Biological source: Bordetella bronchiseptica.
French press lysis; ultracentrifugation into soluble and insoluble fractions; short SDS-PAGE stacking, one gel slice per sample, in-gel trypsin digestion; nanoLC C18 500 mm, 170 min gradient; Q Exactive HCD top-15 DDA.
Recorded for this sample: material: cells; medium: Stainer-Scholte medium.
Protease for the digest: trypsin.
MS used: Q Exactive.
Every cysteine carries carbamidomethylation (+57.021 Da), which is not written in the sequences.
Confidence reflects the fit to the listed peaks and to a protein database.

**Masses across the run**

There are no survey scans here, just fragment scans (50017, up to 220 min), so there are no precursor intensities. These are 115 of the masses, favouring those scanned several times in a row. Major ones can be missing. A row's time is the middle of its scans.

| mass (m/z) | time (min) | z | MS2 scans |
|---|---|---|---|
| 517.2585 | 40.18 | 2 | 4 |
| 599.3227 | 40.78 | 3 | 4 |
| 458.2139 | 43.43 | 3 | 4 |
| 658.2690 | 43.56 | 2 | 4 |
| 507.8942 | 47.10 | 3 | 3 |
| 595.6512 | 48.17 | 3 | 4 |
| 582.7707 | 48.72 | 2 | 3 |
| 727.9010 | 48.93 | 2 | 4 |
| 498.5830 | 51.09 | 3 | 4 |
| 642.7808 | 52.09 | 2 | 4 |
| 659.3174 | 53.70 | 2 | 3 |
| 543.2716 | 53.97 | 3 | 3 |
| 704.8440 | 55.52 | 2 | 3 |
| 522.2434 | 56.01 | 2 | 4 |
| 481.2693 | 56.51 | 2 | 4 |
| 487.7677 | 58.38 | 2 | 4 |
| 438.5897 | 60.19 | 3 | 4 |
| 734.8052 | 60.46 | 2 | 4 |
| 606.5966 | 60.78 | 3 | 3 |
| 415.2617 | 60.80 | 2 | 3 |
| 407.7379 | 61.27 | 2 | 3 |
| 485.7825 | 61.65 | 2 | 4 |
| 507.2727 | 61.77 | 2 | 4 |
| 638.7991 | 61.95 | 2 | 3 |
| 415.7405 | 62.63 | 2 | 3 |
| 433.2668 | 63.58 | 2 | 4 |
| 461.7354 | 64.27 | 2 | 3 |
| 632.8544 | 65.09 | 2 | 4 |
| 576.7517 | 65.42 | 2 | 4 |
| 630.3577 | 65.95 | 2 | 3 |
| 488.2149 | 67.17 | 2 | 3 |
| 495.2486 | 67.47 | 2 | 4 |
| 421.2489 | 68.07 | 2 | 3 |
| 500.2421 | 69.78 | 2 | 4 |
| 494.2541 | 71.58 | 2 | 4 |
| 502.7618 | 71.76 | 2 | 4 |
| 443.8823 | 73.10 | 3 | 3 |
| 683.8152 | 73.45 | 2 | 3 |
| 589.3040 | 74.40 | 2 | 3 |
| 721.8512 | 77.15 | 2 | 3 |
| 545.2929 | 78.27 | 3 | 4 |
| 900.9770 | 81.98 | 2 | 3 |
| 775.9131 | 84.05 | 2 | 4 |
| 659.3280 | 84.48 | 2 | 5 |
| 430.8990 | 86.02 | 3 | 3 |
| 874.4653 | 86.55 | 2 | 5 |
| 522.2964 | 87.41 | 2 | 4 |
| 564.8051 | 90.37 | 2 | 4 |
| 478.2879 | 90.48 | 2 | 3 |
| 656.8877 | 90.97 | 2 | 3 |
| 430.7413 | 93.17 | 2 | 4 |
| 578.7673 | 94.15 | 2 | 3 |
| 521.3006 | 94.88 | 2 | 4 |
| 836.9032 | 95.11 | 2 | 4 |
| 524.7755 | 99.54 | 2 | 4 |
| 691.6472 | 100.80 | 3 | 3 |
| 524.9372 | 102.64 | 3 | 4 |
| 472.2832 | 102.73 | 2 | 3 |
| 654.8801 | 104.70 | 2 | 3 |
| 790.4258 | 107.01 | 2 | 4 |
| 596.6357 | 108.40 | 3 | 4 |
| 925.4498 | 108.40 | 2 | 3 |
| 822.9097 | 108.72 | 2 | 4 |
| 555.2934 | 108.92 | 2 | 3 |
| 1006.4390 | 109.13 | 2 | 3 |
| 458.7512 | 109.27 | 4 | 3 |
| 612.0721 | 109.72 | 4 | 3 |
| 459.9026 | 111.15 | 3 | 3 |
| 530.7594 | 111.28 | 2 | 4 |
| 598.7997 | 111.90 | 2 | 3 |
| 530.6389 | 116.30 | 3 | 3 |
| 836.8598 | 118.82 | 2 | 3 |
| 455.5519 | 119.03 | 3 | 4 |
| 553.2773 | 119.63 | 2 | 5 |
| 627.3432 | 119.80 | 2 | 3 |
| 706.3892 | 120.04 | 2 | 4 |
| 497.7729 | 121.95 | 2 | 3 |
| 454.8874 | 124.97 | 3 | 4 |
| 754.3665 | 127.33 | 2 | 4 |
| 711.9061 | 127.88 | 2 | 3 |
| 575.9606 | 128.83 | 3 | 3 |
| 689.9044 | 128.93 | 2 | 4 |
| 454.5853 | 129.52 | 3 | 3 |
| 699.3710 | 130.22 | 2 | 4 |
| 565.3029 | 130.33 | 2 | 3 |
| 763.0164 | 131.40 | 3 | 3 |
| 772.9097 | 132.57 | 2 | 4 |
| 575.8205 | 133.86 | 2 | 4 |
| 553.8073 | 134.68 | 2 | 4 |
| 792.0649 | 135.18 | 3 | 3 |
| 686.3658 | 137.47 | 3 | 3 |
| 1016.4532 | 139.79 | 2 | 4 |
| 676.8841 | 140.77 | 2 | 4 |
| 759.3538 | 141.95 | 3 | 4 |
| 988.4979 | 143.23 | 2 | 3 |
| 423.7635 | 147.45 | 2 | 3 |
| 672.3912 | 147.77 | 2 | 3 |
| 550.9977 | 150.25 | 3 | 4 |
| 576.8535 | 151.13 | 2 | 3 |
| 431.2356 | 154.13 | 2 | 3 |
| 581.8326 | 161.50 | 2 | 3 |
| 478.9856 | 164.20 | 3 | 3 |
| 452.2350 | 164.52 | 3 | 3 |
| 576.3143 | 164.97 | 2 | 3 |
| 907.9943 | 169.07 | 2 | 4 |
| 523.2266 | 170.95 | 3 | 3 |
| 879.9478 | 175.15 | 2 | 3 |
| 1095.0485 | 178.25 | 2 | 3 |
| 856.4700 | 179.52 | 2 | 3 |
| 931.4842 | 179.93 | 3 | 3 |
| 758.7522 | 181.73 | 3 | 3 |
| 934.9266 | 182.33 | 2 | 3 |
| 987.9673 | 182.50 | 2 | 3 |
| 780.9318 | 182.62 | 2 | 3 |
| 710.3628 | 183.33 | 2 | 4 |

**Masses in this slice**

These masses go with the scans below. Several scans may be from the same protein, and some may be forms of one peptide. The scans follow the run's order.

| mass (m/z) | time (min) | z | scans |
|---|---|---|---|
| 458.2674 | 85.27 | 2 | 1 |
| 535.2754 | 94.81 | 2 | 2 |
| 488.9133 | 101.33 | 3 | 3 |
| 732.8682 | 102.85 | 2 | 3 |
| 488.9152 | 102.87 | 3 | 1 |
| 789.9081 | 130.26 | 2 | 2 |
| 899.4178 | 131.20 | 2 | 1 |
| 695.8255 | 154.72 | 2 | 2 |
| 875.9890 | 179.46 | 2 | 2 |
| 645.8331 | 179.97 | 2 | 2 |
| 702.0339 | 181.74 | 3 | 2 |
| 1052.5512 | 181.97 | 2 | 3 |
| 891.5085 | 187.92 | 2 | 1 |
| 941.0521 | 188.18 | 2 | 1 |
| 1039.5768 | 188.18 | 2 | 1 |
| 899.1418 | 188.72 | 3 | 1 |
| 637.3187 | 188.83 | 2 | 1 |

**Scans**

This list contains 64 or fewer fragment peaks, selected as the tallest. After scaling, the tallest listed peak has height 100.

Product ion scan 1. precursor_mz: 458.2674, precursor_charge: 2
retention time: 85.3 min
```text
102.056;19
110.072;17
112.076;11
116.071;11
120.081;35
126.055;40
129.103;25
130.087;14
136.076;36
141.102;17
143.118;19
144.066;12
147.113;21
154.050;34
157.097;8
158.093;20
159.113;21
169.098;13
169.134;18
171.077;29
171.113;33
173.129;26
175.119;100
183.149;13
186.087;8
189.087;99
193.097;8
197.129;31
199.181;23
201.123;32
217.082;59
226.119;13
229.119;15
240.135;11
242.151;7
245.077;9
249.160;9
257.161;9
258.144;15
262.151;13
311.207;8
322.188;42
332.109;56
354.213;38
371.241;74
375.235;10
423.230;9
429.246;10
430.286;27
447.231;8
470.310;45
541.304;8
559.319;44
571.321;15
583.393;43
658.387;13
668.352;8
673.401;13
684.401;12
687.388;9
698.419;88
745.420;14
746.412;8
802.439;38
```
First choice: LGSVELAAR, high
Source protein: Uncharacterized protein (BB2981, A0A0H3LUB5)
Annotated peaks: 102.06 (immonium E), 143.12 (a2), 158.09 (y1-NH3), 171.11 (b2), 175.12 (y1), 240.14 (b3-H2O), 258.14 (b3), 541.30 (y5-H2O), 559.32 (y5), 658.39 (y6), 745.42 (y7), 802.44 (y8)
Apparently also in the isolation window: SEDIVPVR, 2+, precursor 457.75. Ions: 217.08 (b2), 332.11 (b3), 371.24 (y3), 470.31 (y4), 583.39 (y5), 698.42 (y6)

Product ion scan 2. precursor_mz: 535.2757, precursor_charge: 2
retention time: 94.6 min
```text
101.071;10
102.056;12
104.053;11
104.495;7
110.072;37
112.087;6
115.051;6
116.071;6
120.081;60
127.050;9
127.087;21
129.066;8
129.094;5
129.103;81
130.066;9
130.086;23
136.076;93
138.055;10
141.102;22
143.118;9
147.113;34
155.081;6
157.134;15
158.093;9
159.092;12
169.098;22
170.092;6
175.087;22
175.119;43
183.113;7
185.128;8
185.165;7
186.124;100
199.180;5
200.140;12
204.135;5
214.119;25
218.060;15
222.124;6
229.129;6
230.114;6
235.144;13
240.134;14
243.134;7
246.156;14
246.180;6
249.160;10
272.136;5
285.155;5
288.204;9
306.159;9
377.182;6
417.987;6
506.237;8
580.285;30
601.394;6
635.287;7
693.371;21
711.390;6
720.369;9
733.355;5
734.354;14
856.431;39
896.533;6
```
First choice: NVYLGNYAR, high
Source protein: Imelysin (L490_1494, A0ABR4RAR2)
Annotated peaks: 112.09 (immonium R-NH3), 136.08 (immonium Y), 158.09 (y1-NH3), 175.12 (y1), 186.12 (a2), 214.12 (b2), 229.13 (y2-NH3), 246.16 (y2), 285.16 (LGN internal), 377.18 (b3), 506.24 (y4-NH3), 580.29 (y5), 693.37 (y6), 856.43 (y7)

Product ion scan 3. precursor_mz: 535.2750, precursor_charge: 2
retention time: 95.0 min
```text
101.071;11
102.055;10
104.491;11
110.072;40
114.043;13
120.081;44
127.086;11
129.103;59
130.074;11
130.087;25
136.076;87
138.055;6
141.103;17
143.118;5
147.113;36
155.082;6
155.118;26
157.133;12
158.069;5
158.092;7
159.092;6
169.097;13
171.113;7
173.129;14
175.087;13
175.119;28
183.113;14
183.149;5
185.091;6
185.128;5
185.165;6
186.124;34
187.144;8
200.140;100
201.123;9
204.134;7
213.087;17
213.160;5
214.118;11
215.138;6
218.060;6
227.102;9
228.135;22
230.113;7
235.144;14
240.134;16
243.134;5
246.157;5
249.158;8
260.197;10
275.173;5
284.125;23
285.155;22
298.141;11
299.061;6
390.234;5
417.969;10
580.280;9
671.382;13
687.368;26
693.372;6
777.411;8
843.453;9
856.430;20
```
The same precursor as scan 2 and at about the same time. The peaks in common include that scan's b2, y1, y2, y5, y6 and y7.
First choice: NVYLGNYAR, high
Source protein: Imelysin (L490_1494, A0ABR4RAR2)
Annotated peaks: 136.08 (immonium Y), 158.09 (y1-NH3), 175.12 (y1), 186.12 (a2), 214.12 (b2), 246.16 (y2), 580.28 (y5), 693.37 (y6), 856.43 (y7)

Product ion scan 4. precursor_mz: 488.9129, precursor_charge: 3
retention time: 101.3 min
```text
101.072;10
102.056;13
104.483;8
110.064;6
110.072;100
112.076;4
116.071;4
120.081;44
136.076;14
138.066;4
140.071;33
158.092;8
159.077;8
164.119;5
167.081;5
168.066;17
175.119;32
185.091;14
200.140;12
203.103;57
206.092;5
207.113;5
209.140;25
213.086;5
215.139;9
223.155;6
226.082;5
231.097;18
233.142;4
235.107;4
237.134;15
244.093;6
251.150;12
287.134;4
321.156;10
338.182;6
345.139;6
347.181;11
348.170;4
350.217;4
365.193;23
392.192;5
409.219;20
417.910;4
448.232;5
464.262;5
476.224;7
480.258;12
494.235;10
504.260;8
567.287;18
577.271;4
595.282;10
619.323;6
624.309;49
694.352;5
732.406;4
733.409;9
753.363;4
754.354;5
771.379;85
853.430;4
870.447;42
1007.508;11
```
First choice: TENLHVFGSAAYR, high
Source protein: Uncharacterized protein (BB2981, A0A0H3LUB5)
Annotated peaks: 102.06 (immonium E), 110.07 (immonium H), 120.08 (immonium F), 136.08 (immonium Y), 158.09 (y1-NH3), 159.08 (SA internal), 175.12 (y1), 203.10 (a2), 207.11 (AY-CO internal), 209.14 (HV-CO internal), 213.09 (b2-H2O), 223.16 (LH-CO internal), 226.08 (EN-H2O internal), 231.10 (b2), 235.11 (AY internal), 237.13 (HV internal), 244.09 (EN internal), 251.15 (LH internal), 287.13 (GSAA internal), 321.16 (y2-NH3), 338.18 (y2), 345.14 (b3), 350.22 (LHV internal), 365.19 (NLH internal), 392.19 (y3-NH3), 409.22 (y3), 464.26 (NLHV internal), 480.26 (y4), 494.24 (ENLH internal), 504.26 (y9²⁺), 567.29 (y5), 577.27 (b5-H2O), 595.28 (b5), 624.31 (y6), 694.35 (b6), 753.36 (y7-H2O), 754.35 (y7-NH3), 771.38 (y7), 870.45 (y8), 1007.51 (y9)

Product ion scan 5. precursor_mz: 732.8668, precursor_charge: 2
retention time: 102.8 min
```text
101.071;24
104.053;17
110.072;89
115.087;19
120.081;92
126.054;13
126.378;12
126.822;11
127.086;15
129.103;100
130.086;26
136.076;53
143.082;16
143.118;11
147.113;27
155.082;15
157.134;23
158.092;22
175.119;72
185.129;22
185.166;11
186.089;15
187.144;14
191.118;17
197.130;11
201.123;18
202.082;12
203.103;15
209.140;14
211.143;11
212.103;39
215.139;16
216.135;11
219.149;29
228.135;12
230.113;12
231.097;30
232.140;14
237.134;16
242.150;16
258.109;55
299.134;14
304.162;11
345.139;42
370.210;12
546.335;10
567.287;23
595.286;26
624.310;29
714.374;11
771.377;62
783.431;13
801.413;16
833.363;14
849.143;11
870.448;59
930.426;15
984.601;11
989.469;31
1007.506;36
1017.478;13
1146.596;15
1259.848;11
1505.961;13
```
Same neutral mass as scan 4, at another charge, but 2 min later. Shared peaks include scan 4's b3, b5, y1, y5, y6, y7, y8 and y9.
First choice: TENLHVFGSAAYR, high
Source protein: Uncharacterized protein (BB2981, A0A0H3LUB5)
Annotated peaks: 110.07 (immonium H), 115.09 (AA-CO internal), 120.08 (immonium F), 136.08 (immonium Y), 143.08 (AA internal), 158.09 (y1-NH3), 175.12 (y1), 203.10 (a2), 209.14 (HV-CO internal), 212.10 (SAA-H2O internal), 228.14 (NL internal), 230.11 (SAA internal), 231.10 (b2), 237.13 (HV internal), 345.14 (b3), 567.29 (y5), 595.29 (b5), 624.31 (y6), 771.38 (y7), 870.45 (y8), 1007.51 (y9)

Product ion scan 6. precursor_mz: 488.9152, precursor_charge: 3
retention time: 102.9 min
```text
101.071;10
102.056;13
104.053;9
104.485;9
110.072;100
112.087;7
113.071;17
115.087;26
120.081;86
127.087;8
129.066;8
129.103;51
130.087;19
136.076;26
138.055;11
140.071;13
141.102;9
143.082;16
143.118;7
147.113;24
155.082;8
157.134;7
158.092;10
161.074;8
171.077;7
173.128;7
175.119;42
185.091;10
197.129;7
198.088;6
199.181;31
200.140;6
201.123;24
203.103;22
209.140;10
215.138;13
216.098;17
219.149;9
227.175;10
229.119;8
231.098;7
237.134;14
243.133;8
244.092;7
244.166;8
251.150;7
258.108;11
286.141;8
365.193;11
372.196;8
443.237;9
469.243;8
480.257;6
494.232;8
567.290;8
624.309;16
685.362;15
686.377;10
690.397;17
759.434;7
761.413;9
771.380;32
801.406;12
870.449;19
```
The same neutral mass as scan 5, in a different charge state and at about the same time. Recurring here: scan 5's b2, y1, y5, y6, y7 and y8.
First choice: TENLHVFGSAAYR, high
Source protein: Uncharacterized protein (BB2981, A0A0H3LUB5)
Annotated peaks: 102.06 (immonium E), 110.07 (immonium H), 112.09 (immonium R-NH3), 120.08 (immonium F), 136.08 (immonium Y), 158.09 (y1-NH3), 175.12 (y1), 198.09 (GSA-H2O internal), 203.10 (a2), 216.10 (GSA internal), 231.10 (b2), 365.19 (NLH internal), 480.26 (y4), 567.29 (y5), 624.31 (y6), 771.38 (y7), 870.45 (y8)

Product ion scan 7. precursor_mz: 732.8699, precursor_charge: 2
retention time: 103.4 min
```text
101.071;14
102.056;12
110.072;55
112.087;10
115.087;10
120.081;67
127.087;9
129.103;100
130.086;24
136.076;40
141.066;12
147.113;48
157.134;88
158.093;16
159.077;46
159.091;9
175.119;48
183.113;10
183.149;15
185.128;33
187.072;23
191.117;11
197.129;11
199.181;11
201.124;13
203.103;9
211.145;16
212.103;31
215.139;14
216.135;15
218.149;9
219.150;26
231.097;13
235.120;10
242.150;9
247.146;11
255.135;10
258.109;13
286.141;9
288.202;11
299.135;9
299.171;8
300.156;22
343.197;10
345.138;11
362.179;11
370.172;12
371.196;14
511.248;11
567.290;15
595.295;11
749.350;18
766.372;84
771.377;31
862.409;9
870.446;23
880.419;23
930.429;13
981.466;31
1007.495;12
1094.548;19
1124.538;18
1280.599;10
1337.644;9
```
The same neutral mass as scan 6, at another charge. The peaks in common include scan 6's b2, y1, y5, y7 and y8.
First choice: TENLHVFGSAAYR, fairly high
Source protein: Uncharacterized protein (BB2981, A0A0H3LUB5)
Annotated peaks: 102.06 (immonium E), 110.07 (immonium H), 112.09 (immonium R-NH3), 120.08 (immonium F), 136.08 (immonium Y), 158.09 (y1-NH3), 175.12 (y1), 203.10 (a2), 231.10 (b2), 345.14 (b3), 567.29 (y5), 595.30 (b5), 771.38 (y7), 870.45 (y8), 880.42 (b8-H2O), 1007.50 (y9)

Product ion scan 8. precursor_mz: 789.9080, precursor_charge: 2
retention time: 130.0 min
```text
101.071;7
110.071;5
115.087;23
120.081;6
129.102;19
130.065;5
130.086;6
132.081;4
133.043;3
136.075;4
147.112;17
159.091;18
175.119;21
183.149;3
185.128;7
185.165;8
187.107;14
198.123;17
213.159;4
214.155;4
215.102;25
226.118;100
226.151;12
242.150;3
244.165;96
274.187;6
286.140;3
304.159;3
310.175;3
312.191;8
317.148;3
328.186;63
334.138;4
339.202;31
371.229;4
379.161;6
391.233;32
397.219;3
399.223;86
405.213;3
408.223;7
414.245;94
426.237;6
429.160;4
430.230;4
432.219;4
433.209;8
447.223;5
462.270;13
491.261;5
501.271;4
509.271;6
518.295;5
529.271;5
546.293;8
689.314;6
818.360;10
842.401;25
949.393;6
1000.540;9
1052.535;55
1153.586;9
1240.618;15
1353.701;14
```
First choice: PQLSTPLPSEDPAAR, high
Source protein: Uncharacterized protein (BB2981, A0A0H3LUB5)
Annotated peaks: 101.07 (immonium Q), 175.12 (y1), 198.12 (a2), 214.16 (QL-CO internal), 226.12 (b2), 242.15 (QL internal), 286.14 (STP internal), 312.19 (TPL internal), 339.20 (b3), 397.22 (y4-NH3), 399.22 (LSTP internal), 408.22 (b4-H2O), 414.25 (y4), 426.24 (b4), 429.16 (PSED internal), 430.23 (QLST internal), 509.27 (b5-H2O), 529.27 (y5), 842.40 (y8), 1052.54 (y10), 1153.59 (y11), 1240.62 (y12), 1353.70 (y13)

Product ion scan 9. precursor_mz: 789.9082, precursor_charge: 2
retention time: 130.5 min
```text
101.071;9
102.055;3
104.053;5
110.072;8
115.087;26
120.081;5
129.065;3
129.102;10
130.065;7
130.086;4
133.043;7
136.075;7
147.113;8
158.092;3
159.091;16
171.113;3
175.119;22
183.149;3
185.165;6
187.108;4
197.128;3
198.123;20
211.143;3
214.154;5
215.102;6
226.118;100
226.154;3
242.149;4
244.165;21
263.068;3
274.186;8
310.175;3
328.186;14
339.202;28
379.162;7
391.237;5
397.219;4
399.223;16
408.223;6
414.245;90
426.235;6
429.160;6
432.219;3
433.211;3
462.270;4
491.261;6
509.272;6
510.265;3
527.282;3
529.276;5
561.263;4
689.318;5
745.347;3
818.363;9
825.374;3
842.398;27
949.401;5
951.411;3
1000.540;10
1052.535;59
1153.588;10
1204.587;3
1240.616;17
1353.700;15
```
Same precursor as scan 8. Recurring here: scan 8's y1, y4, y5, y8, y10, y11, y12 and y13.
First choice: PQLSTPLPSEDPAAR, high
Source protein: Uncharacterized protein (BB2981, A0A0H3LUB5)
Annotated peaks: 101.07 (immonium Q), 102.06 (immonium E), 158.09 (y1-NH3), 175.12 (y1), 183.15 (PL-CO internal), 198.12 (a2), 211.14 (PL internal), 214.15 (QL-CO internal), 226.12 (b2), 242.15 (QL internal), 339.20 (b3), 397.22 (y4-NH3), 399.22 (LSTP internal), 408.22 (b4-H2O), 414.25 (y4), 426.24 (b4), 429.16 (PSED internal), 509.27 (b5-H2O), 527.28 (b5), 529.28 (y5), 745.35 (y7), 825.37 (y8-NH3), 842.40 (y8), 1052.54 (y10), 1153.59 (y11), 1240.62 (y12), 1353.70 (y13)

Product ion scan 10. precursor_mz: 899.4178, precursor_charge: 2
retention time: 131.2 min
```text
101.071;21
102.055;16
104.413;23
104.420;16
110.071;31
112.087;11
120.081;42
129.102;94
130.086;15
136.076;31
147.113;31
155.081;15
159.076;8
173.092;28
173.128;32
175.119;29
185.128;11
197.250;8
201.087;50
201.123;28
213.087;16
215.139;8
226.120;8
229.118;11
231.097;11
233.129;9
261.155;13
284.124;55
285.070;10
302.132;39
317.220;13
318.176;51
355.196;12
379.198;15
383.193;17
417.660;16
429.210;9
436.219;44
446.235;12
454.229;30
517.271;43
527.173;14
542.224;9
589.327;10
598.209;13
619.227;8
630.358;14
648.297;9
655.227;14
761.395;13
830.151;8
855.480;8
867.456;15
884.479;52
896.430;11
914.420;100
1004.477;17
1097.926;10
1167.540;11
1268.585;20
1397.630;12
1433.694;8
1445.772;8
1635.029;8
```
First choice: AETVETYDQMIAQGNK, high
Source protein: Imelysin (L490_1494, A0ABR4RAR2)
Annotated peaks: 101.07 (immonium Q), 102.06 (immonium E), 129.10 (y1-H2O), 130.09 (y1-NH3), 136.08 (immonium Y), 147.11 (y1), 173.09 (a2), 201.09 (b2), 261.16 (y2), 284.12 (b3-H2O), 302.13 (b3), 318.18 (y3), 383.19 (b4-H2O), 429.21 (y4-NH3), 446.24 (y4), 517.27 (y5), 630.36 (y6), 761.40 (y7), 1004.48 (y9), 1167.54 (y10), 1268.59 (y11), 1397.63 (y12)

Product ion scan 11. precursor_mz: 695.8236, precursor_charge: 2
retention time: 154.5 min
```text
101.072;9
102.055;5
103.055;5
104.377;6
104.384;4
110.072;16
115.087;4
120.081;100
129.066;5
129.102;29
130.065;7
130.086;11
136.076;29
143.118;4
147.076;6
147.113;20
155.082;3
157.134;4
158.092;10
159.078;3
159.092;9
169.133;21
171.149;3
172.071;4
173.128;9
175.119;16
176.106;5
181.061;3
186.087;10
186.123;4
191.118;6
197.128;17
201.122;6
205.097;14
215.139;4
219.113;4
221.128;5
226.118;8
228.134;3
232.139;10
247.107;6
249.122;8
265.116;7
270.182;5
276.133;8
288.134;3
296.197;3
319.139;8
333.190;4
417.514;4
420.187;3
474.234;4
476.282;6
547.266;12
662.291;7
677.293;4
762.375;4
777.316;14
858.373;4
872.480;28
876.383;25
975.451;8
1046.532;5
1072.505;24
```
First choice: FGNPVVDDWEGR, high
Source protein: Imelysin (L490_1494, A0ABR4RAR2)
Annotated peaks: 102.06 (immonium E), 120.08 (immonium F), 158.09 (y1-NH3), 159.09 (immonium W), 169.13 (PV-CO internal), 172.07 (GN internal), 175.12 (y1), 197.13 (PV internal), 205.10 (b2), 232.14 (y2), 296.20 (PVV internal), 319.14 (b3), 547.27 (y4), 662.29 (y5), 777.32 (y6), 858.37 (y7-H2O), 876.38 (y7), 975.45 (y8), 1072.51 (y9)

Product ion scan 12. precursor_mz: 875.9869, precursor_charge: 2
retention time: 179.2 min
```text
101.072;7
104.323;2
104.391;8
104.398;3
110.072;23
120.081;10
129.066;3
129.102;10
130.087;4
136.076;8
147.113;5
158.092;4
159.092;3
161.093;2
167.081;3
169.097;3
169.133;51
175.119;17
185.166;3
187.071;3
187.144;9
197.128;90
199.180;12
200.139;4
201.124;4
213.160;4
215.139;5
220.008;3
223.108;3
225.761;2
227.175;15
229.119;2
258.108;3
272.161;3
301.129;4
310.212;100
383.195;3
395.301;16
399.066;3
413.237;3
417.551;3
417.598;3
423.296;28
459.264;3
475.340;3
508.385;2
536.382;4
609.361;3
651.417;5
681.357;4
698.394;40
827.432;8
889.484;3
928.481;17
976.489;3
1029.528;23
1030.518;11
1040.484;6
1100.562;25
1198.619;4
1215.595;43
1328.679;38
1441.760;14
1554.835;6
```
First choice: PVLIIDATTEPAAAAAAR, high
Source protein: Uncharacterized protein (BB2981, A0A0H3LUB5)
Annotated peaks: 158.09 (y1-NH3), 169.10 (PA internal), 169.13 (a2), 175.12 (y1), 185.17 (VL-CO internal), 187.07 (DA internal), 197.13 (b2), 199.18 (LI-CO internal), 201.12 (ID-CO internal), 213.16 (VL internal), 227.18 (LI internal), 229.12 (ID internal), 310.21 (b3), 395.30 (a4), 413.24 (IIDA internal), 423.30 (b4), 459.26 (y5), 508.39 (a5), 536.38 (b5), 698.39 (y8), 827.43 (y9), 928.48 (y10), 1029.53 (y11), 1100.56 (y12), 1215.60 (y13), 1328.68 (y14), 1441.76 (y15), 1554.84 (y16)

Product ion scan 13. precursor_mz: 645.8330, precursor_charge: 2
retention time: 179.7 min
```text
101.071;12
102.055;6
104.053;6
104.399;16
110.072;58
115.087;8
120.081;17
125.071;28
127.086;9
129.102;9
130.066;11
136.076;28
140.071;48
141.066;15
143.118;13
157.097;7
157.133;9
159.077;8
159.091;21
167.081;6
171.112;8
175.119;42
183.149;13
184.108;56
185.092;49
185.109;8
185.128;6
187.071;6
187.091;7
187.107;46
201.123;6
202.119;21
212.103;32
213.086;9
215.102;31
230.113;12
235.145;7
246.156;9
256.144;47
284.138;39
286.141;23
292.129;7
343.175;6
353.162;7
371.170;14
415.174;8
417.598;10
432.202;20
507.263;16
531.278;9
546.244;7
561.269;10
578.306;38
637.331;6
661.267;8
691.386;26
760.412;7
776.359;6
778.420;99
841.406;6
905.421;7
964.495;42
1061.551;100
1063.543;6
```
First choice: QTPWSLANFAR, high
Source protein: Uncharacterized protein (BB2981, A0A0H3LUB5)
Annotated peaks: 101.07 (a1), 120.08 (immonium F), 157.13 (LA-CO internal), 159.09 (immonium W), 175.12 (y1), 185.13 (LA internal), 201.12 (SL internal), 202.12 (a2), 212.10 (b2-H2O), 213.09 (b2-NH3), 230.11 (b2), 246.16 (y2), 256.14 (PW-CO internal), 284.14 (PW internal), 353.16 (PWS-H2O internal), 371.17 (PWS internal), 507.26 (y4), 531.28 (y9²⁺), 578.31 (y5), 691.39 (y6), 760.41 (y7-H2O), 778.42 (y7), 964.50 (y8), 1061.55 (y9)

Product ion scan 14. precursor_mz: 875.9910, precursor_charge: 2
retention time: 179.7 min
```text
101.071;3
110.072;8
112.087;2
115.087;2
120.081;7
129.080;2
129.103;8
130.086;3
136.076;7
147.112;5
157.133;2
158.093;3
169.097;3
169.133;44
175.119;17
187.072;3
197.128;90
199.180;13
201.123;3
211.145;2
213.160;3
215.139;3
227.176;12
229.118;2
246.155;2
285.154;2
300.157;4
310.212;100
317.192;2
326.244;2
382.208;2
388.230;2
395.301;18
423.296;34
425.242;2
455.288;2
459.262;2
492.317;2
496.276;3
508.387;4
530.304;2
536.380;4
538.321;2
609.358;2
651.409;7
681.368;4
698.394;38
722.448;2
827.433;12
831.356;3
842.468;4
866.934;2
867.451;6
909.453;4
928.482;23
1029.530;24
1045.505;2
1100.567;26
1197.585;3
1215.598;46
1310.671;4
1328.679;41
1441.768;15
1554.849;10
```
Same precursor as scan 12. Shared peaks include that scan's y9, y10, y11, y12, y13, y14, y15 and y16.
First choice: PVLIIDATTEPAAAAAAR, high
Source protein: Uncharacterized protein (BB2981, A0A0H3LUB5)
Annotated peaks: 112.09 (immonium R-NH3), 158.09 (y1-NH3), 169.10 (PA internal), 169.13 (a2), 175.12 (y1), 187.07 (DA internal), 197.13 (b2), 199.18 (LI-CO internal), 201.12 (ID-CO internal), 213.16 (VL internal), 227.18 (LI internal), 229.12 (ID internal), 246.16 (y2), 285.15 (AAAA internal), 300.16 (IDA internal), 310.21 (b3), 317.19 (y3), 326.24 (VLI internal), 382.21 (PAAAA internal), 388.23 (y4), 395.30 (a4), 423.30 (b4), 455.29 (LIID internal), 459.26 (y5), 508.39 (a5), 530.30 (y6), 536.38 (b5), 651.41 (b6), 681.37 (y8-NH3), 698.39 (y8), 722.45 (b7), 827.43 (y9), 928.48 (y10), 1029.53 (y11), 1100.57 (y12), 1197.59 (y13-H2O), 1215.60 (y13), 1310.67 (y14-H2O), 1328.68 (y14), 1441.77 (y15), 1554.85 (y16)

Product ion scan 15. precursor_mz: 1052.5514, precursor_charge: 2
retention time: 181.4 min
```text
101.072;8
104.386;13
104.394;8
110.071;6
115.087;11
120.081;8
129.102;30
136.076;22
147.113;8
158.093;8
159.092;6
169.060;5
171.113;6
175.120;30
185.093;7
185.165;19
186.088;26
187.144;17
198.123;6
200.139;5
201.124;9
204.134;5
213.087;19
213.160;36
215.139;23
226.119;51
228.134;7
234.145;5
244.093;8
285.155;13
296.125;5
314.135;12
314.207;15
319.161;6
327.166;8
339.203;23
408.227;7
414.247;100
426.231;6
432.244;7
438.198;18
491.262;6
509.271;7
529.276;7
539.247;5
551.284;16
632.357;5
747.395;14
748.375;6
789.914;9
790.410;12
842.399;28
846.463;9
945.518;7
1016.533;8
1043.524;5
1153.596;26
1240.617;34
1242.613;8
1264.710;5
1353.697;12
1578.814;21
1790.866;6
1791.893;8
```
Against scan 9, the neutral mass is about 525.29 Da heavier. Recurring here: scan 9's y1, y4, y5, y8, y11, y12 and y13.
First choice: VLTPDPQLSTPLPSEDPAAR, high
Source protein: Uncharacterized protein (BB2981, A0A0H3LUB5)
Annotated peaks: 101.07 (immonium Q), 158.09 (y1-NH3), 175.12 (y1), 185.09 (PS internal), 185.17 (a2), 187.14 (LT-CO internal), 198.12 (PQ-CO internal), 201.12 (LS internal), 213.09 (PD internal), 213.16 (b2), 215.14 (LT internal), 226.12 (PQ internal), 296.13 (TPD-H2O internal), 314.14 (TPD internal), 314.21 (b3), 339.20 (PQL internal), 414.25 (y4), 438.20 (PDPQ internal), 529.28 (y5), 551.28 (PDPQL internal), 789.91 (y15²⁺), 790.41 (y15²⁺ M+1), 842.40 (y8), 846.46 (b8-H2O), 1153.60 (y11), 1240.62 (y12), 1353.70 (y13), 1578.81 (y15), 1790.87 (y17)

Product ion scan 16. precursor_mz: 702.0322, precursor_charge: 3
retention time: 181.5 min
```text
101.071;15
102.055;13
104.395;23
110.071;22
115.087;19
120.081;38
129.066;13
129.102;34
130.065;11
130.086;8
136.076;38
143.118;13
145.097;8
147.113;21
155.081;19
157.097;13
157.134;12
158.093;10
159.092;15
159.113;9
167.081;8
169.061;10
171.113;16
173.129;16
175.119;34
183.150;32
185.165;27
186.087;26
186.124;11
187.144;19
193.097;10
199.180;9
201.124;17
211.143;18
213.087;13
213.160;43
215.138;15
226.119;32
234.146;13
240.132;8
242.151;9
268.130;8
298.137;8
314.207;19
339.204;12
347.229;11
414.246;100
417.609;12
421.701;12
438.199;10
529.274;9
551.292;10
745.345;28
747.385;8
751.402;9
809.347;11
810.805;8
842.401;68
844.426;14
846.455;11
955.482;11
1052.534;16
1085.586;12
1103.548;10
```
Same neutral mass as scan 15, at another charge and at about the same time. Shared peaks include that scan's b2, b3, y1, y4, y5 and y8.
First choice: VLTPDPQLSTPLPSEDPAAR, high
Source protein: Uncharacterized protein (BB2981, A0A0H3LUB5)
Annotated peaks: 101.07 (immonium Q), 102.06 (immonium E), 158.09 (y1-NH3), 175.12 (y1), 185.17 (a2), 213.16 (b2), 240.13 (PAA internal), 314.21 (b3), 339.20 (PQL internal), 414.25 (y4), 421.70 (y8²⁺), 438.20 (PDPQ internal), 529.27 (y5), 745.35 (y7), 751.40 (b7), 842.40 (y8), 955.48 (y9), 1052.53 (y10)

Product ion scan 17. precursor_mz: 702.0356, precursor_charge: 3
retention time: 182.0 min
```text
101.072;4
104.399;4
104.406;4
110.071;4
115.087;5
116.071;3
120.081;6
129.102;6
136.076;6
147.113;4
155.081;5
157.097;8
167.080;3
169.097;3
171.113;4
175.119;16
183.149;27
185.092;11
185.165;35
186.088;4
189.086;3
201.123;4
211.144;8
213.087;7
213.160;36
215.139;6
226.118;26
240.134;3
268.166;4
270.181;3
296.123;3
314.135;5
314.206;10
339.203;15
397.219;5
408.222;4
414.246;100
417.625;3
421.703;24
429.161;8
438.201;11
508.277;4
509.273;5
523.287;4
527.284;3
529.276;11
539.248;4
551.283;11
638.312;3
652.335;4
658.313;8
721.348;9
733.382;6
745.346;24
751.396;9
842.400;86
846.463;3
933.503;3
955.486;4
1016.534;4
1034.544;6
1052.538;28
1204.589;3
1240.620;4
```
Same neutral mass as scan 15, in a different charge state. Recurring here: scan 15's b2, b3, y1, y4, y5, y8 and y12.
First choice: VLTPDPQLSTPLPSEDPAAR, high
Source protein: Uncharacterized protein (BB2981, A0A0H3LUB5)
Annotated peaks: 101.07 (immonium Q), 157.10 (PS-CO internal), 167.08 (PS-H2O internal), 169.10 (PA internal), 175.12 (y1), 183.15 (PL-CO internal), 185.09 (PS internal), 185.17 (a2), 189.09 (ST internal), 201.12 (LS internal), 211.14 (PL internal), 213.09 (PD internal), 213.16 (b2), 215.14 (LT internal), 226.12 (PQ internal), 240.13 (PAA internal), 296.12 (TPD-H2O internal), 314.14 (TPD internal), 314.21 (b3), 339.20 (PQL internal), 397.22 (y4-NH3), 414.25 (y4), 421.70 (y8²⁺), 429.16 (PSED internal), 438.20 (PDPQ internal), 508.28 (b5-H2O), 527.28 (PQLST internal), 529.28 (y5), 551.28 (PDPQL internal), 638.31 (PDPQLS internal), 658.31 (y6), 733.38 (b7-H2O), 745.35 (y7), 751.40 (b7), 842.40 (y8), 846.46 (b8-H2O), 933.50 (b9-H2O), 955.49 (y9), 1034.54 (b10-H2O), 1052.54 (y10), 1240.62 (y12)

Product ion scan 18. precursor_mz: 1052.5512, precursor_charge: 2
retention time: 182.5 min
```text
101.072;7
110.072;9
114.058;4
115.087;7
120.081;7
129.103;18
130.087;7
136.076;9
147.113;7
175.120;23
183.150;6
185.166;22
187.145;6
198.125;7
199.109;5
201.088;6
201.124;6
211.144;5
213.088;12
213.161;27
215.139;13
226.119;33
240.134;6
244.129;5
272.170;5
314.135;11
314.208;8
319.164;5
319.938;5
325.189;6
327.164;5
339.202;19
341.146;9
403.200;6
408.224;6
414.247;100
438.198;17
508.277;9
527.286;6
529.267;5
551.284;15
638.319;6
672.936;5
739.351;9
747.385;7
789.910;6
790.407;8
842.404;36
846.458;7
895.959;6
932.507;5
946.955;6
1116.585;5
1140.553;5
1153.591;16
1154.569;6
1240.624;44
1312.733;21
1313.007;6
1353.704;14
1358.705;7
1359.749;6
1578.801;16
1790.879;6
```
Same precursor as scan 15. Shared peaks include that scan's y5, y8, y11, y12, y13, y15, y15²⁺ and y17.
First choice: VLTPDPQLSTPLPSEDPAAR, high
Source protein: Uncharacterized protein (BB2981, A0A0H3LUB5)
Annotated peaks: 101.07 (immonium Q), 175.12 (y1), 183.15 (PL-CO internal), 185.17 (a2), 187.15 (LT-CO internal), 198.13 (PQ-CO internal), 199.11 (TP internal), 201.12 (LS internal), 211.14 (PL internal), 213.09 (PD internal), 213.16 (b2), 215.14 (LT internal), 226.12 (PQ internal), 240.13 (PAA internal), 314.14 (TPD internal), 314.21 (b3), 339.20 (PQL internal), 341.15 (DPQ internal), 414.25 (y4), 438.20 (PDPQ internal), 508.28 (b5-H2O), 527.29 (PQLST internal), 529.27 (y5), 551.28 (PDPQL internal), 638.32 (PDPQLS internal), 789.91 (y15²⁺), 790.41 (y15²⁺ M+1), 842.40 (y8), 895.96 (y17²⁺), 1153.59 (y11), 1240.62 (y12), 1353.70 (y13), 1359.75 (b13), 1578.80 (y15), 1790.88 (y17)

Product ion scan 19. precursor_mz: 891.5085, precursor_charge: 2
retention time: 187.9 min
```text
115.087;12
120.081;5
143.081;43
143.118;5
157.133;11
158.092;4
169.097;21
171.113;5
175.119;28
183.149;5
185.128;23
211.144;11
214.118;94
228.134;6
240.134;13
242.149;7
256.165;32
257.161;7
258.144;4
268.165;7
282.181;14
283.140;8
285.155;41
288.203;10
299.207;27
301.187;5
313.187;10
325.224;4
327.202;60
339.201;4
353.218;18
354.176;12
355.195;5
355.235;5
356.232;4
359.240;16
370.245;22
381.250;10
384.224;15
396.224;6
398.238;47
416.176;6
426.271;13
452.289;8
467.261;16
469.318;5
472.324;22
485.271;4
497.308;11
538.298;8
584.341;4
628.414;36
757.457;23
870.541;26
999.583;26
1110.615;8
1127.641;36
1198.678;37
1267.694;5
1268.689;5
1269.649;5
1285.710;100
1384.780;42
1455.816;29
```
First choice: AAALAVSAQEIEGVLALR, high
Source protein: Uncharacterized protein (BB2981, A0A0H3LUB5)
Annotated peaks: 115.09 (a2), 143.08 (b2), 143.12 (AV-CO internal), 157.13 (AL-CO internal), 158.09 (y1-NH3), 171.11 (AV internal), 175.12 (y1), 185.13 (AL internal), 214.12 (b3), 240.13 (AVS-H2O internal), 256.17 (AAL internal), 258.14 (AVS internal), 288.20 (y2), 299.21 (a4), 327.20 (b4), 355.24 (ALAV internal), 359.24 (y3), 370.25 (a5), 398.24 (b5), 416.18 (SAQE internal), 472.32 (y4), 497.31 (b6), 584.34 (b7), 628.41 (y6), 757.46 (y7), 870.54 (y8), 999.58 (y9), 1110.62 (y10-NH3), 1127.64 (y10), 1198.68 (y11), 1267.69 (y12-H2O), 1268.69 (y12-NH3), 1285.71 (y12), 1384.78 (y13), 1455.82 (y14)

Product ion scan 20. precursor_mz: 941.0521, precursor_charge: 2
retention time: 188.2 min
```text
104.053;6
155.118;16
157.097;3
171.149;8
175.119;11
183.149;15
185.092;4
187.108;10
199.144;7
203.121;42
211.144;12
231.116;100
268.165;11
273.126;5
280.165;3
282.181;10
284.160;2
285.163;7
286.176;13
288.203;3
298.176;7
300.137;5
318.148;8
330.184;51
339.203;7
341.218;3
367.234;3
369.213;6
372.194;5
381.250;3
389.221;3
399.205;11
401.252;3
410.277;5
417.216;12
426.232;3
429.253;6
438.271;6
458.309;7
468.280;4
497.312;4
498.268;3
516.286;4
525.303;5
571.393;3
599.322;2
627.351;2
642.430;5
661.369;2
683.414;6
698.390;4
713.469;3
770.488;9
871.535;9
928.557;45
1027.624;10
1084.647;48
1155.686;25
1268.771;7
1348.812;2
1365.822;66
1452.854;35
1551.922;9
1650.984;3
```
First choice: VMVVSPLAGVGTGAALGLLR, high
Source protein: Uncharacterized protein (BB2981, A0A0H3LUB5)
Annotated peaks: 104.05 (immonium M), 157.10 (GV internal), 171.15 (VV-CO internal), 175.12 (y1), 183.15 (PL-CO internal), 185.09 (SP internal), 187.11 (VS internal), 199.14 (VV internal), 203.12 (a2), 211.14 (PL internal), 231.12 (b2), 268.17 (VVS-H2O internal), 280.17 (SPL-H2O internal), 282.18 (PLA internal), 284.16 (VSP internal), 286.18 (VVS internal), 288.20 (y2), 298.18 (SPL internal), 330.18 (b3), 339.20 (PLAG internal), 341.22 (LAGV internal), 369.21 (SPLA internal), 417.22 (MVVS internal), 429.25 (b4), 438.27 (PLAGV internal), 458.31 (y4), 516.29 (b5), 571.39 (y5), 642.43 (y6), 683.41 (y15²⁺), 713.47 (y7), 770.49 (y8), 871.54 (y9), 928.56 (y10), 1027.62 (y11), 1084.65 (y12), 1155.69 (y13), 1268.77 (y14), 1365.82 (y15), 1452.85 (y16), 1551.92 (y17), 1650.98 (y18)

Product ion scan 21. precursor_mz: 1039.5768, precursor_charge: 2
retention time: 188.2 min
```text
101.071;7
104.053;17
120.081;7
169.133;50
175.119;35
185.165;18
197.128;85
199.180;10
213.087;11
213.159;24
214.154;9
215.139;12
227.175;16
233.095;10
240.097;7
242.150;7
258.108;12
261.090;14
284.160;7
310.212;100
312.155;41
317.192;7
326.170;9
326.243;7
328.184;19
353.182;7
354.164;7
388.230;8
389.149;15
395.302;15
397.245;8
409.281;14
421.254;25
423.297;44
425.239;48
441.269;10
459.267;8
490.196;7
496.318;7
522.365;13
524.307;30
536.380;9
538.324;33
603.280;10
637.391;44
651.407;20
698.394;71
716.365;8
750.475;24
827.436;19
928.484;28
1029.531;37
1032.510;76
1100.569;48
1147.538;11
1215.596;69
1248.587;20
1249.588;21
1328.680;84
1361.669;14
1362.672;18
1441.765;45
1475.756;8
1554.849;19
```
Compared with scan 14, the neutral mass is about 327.17 Da heavier. Recurring here: that scan's y9, y10, y11, y12, y13, y14, y15 and y16. Moved by the same mass: that scan's b2 to 524.31 (b5 here), b3 to 637.39 (b6 here), b4 to 750.48 (b7 here).
First choice: VLDPVLIIDATTEPAAAAAAR, high
Source protein: Uncharacterized protein (BB2981, A0A0H3LUB5)
Annotated peaks: 169.13 (PV-CO internal), 175.12 (y1), 185.17 (a2), 197.13 (PV internal), 199.18 (LI-CO internal), 213.09 (DP internal), 213.16 (b2), 227.18 (LI internal), 310.21 (PVL internal), 312.16 (DPV internal), 317.19 (y3), 326.17 (LDP internal), 326.24 (VLI internal), 328.18 (b3), 388.23 (y4), 397.25 (a4), 423.30 (PVLI internal), 425.24 (b4), 459.27 (y5), 524.31 (b5), 536.38 (PVLII internal), 637.39 (b6), 651.41 (PVLIID internal), 698.39 (y8), 750.48 (b7), 827.44 (y9), 928.48 (y10), 1029.53 (y11), 1100.57 (y12), 1215.60 (y13), 1328.68 (y14), 1441.77 (y15), 1554.85 (y16)
Apparently also in the isolation window: LTMEQLLTDPEQAADFVR, 2+, precursor 1039.02. Ions: 215.14 (b2), 421.25 (y3), 603.28 (b5), 716.37 (b6), 1032.51 (y9), 1147.54 (y10), 1248.59 (y11), 1361.67 (y12)

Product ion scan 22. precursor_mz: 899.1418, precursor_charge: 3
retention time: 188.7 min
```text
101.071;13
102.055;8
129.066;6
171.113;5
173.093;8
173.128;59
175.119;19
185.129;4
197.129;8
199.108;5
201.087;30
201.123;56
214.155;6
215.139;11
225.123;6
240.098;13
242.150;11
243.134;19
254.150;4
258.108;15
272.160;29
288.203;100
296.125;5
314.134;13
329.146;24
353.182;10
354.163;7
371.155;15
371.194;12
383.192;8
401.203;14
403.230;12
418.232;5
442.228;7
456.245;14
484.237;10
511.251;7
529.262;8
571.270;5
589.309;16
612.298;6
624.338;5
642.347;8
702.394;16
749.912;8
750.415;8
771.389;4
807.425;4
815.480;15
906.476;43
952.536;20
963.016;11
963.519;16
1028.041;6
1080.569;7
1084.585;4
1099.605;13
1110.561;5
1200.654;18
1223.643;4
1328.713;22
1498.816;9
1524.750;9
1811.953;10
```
First choice: SLAEQLELPTDGIQTFHLLWDLR, high
Source protein: Uncharacterized protein (BB2981, A0A0H3LUB5)
Annotated peaks: 101.07 (immonium Q), 102.06 (immonium E), 171.11 (GI internal), 173.09 (AE-CO internal), 173.13 (a2), 175.12 (y1), 185.13 (LA internal), 199.11 (PT internal), 201.09 (AE internal), 201.12 (b2), 214.16 (QL-CO internal), 215.14 (LE-CO internal), 225.12 (LE-H2O internal), 240.10 (EQ-H2O internal), 242.15 (QL internal), 243.13 (LE internal), 254.15 (b3-H2O), 258.11 (EQ internal), 272.16 (b3), 288.20 (y2), 296.13 (PTD-H2O internal), 314.13 (PTD internal), 329.15 (AEQ internal), 353.18 (EQL-H2O internal), 371.16 (PTDG internal), 371.19 (EQL internal), 383.19 (b4-H2O), 401.20 (b4), 403.23 (y3), 442.23 (LAEQ internal), 484.24 (PTDGI internal), 511.25 (b5-H2O), 529.26 (b5), 589.31 (y4), 612.30 (PTDGIQ internal), 624.34 (b6-H2O), 642.35 (b6), 702.39 (y5), 749.91 (y12²⁺), 750.42 (y12²⁺ M+1), 771.39 (b7), 807.43 (y13²⁺), 815.48 (y6), 906.48 (y15²⁺), 952.54 (y7), 963.02 (y16²⁺), 963.52 (b9-H2O), 1099.61 (y8), 1200.65 (y9), 1328.71 (y10), 1498.82 (y12), 1811.95 (y15)

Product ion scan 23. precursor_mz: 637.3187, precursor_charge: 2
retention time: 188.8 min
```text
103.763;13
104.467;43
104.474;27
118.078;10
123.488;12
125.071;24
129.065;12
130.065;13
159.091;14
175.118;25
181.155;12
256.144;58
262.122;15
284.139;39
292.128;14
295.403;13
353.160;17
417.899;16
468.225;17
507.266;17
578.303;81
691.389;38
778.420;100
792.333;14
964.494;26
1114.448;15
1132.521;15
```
Compared with scan 13, the neutral mass is about 17.03 Da lighter. Recurring here: that scan's y1, y4, y5, y6, y7 and y8.
First choice: (pyro)-QTPWSLANFAR, high
Source protein: Uncharacterized protein (BB2981, A0A0H3LUB5)
Annotated peaks: 159.09 (immonium W), 175.12 (y1), 256.14 (PW-CO internal), 284.14 (PW internal), 292.13 (b3-H2O), 507.27 (y4), 578.30 (y5), 691.39 (y6), 778.42 (y7), 964.49 (y8)

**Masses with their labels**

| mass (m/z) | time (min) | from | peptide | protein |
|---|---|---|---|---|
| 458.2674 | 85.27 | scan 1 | LGSVELAAR | Uncharacterized protein (A0A0H3LUB5) |
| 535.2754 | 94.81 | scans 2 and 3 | NVYLGNYAR | Imelysin (A0ABR4RAR2) |
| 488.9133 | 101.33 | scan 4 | TENLHVFGSAAYR | Uncharacterized protein (A0A0H3LUB5) |
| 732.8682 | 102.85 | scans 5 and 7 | TENLHVFGSAAYR | Uncharacterized protein (A0A0H3LUB5) |
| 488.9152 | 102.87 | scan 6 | TENLHVFGSAAYR | Uncharacterized protein (A0A0H3LUB5) |
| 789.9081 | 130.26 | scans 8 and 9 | PQLSTPLPSEDPAAR | Uncharacterized protein (A0A0H3LUB5) |
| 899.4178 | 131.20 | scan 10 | AETVETYDQMIAQGNK | Imelysin (A0ABR4RAR2) |
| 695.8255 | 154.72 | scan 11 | FGNPVVDDWEGR | Imelysin (A0ABR4RAR2) |
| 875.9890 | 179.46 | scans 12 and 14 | PVLIIDATTEPAAAAAAR | Uncharacterized protein (A0A0H3LUB5) |
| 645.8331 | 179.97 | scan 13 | QTPWSLANFAR | Uncharacterized protein (A0A0H3LUB5) |
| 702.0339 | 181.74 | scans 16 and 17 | VLTPDPQLSTPLPSEDPAAR | Uncharacterized protein (A0A0H3LUB5) |
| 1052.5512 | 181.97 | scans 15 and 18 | VLTPDPQLSTPLPSEDPAAR | Uncharacterized protein (A0A0H3LUB5) |
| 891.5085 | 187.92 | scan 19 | AAALAVSAQEIEGVLALR | Uncharacterized protein (A0A0H3LUB5) |
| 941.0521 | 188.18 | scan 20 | VMVVSPLAGVGTGAALGLLR | Uncharacterized protein (A0A0H3LUB5) |
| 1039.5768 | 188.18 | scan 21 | VLDPVLIIDATTEPAAAAAAR | Uncharacterized protein (A0A0H3LUB5) |
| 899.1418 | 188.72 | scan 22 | SLAEQLELPTDGIQTFHLLWDLR | Uncharacterized protein (A0A0H3LUB5) |
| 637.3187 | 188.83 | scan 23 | (pyro)-QTPWSLANFAR | Uncharacterized protein (A0A0H3LUB5) |

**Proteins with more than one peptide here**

- Scans 1, 4, 5, 6, 7, 8, 9, 12, 13, 14, 15, 16, 17, 18, 19, 20, 21, 22 and 23: 10 peptides of Uncharacterized protein (BB2981, A0A0H3LUB5). These scans cover residues 80-92, 98-108 and 116-226 of its 234 residues.
- Scans 2, 3, 10 and 11: 3 peptides of Imelysin (L490_1494, A0ABR4RAR2). These scans cover residues 90-101, 319-327 and 371-386 of its 434 residues.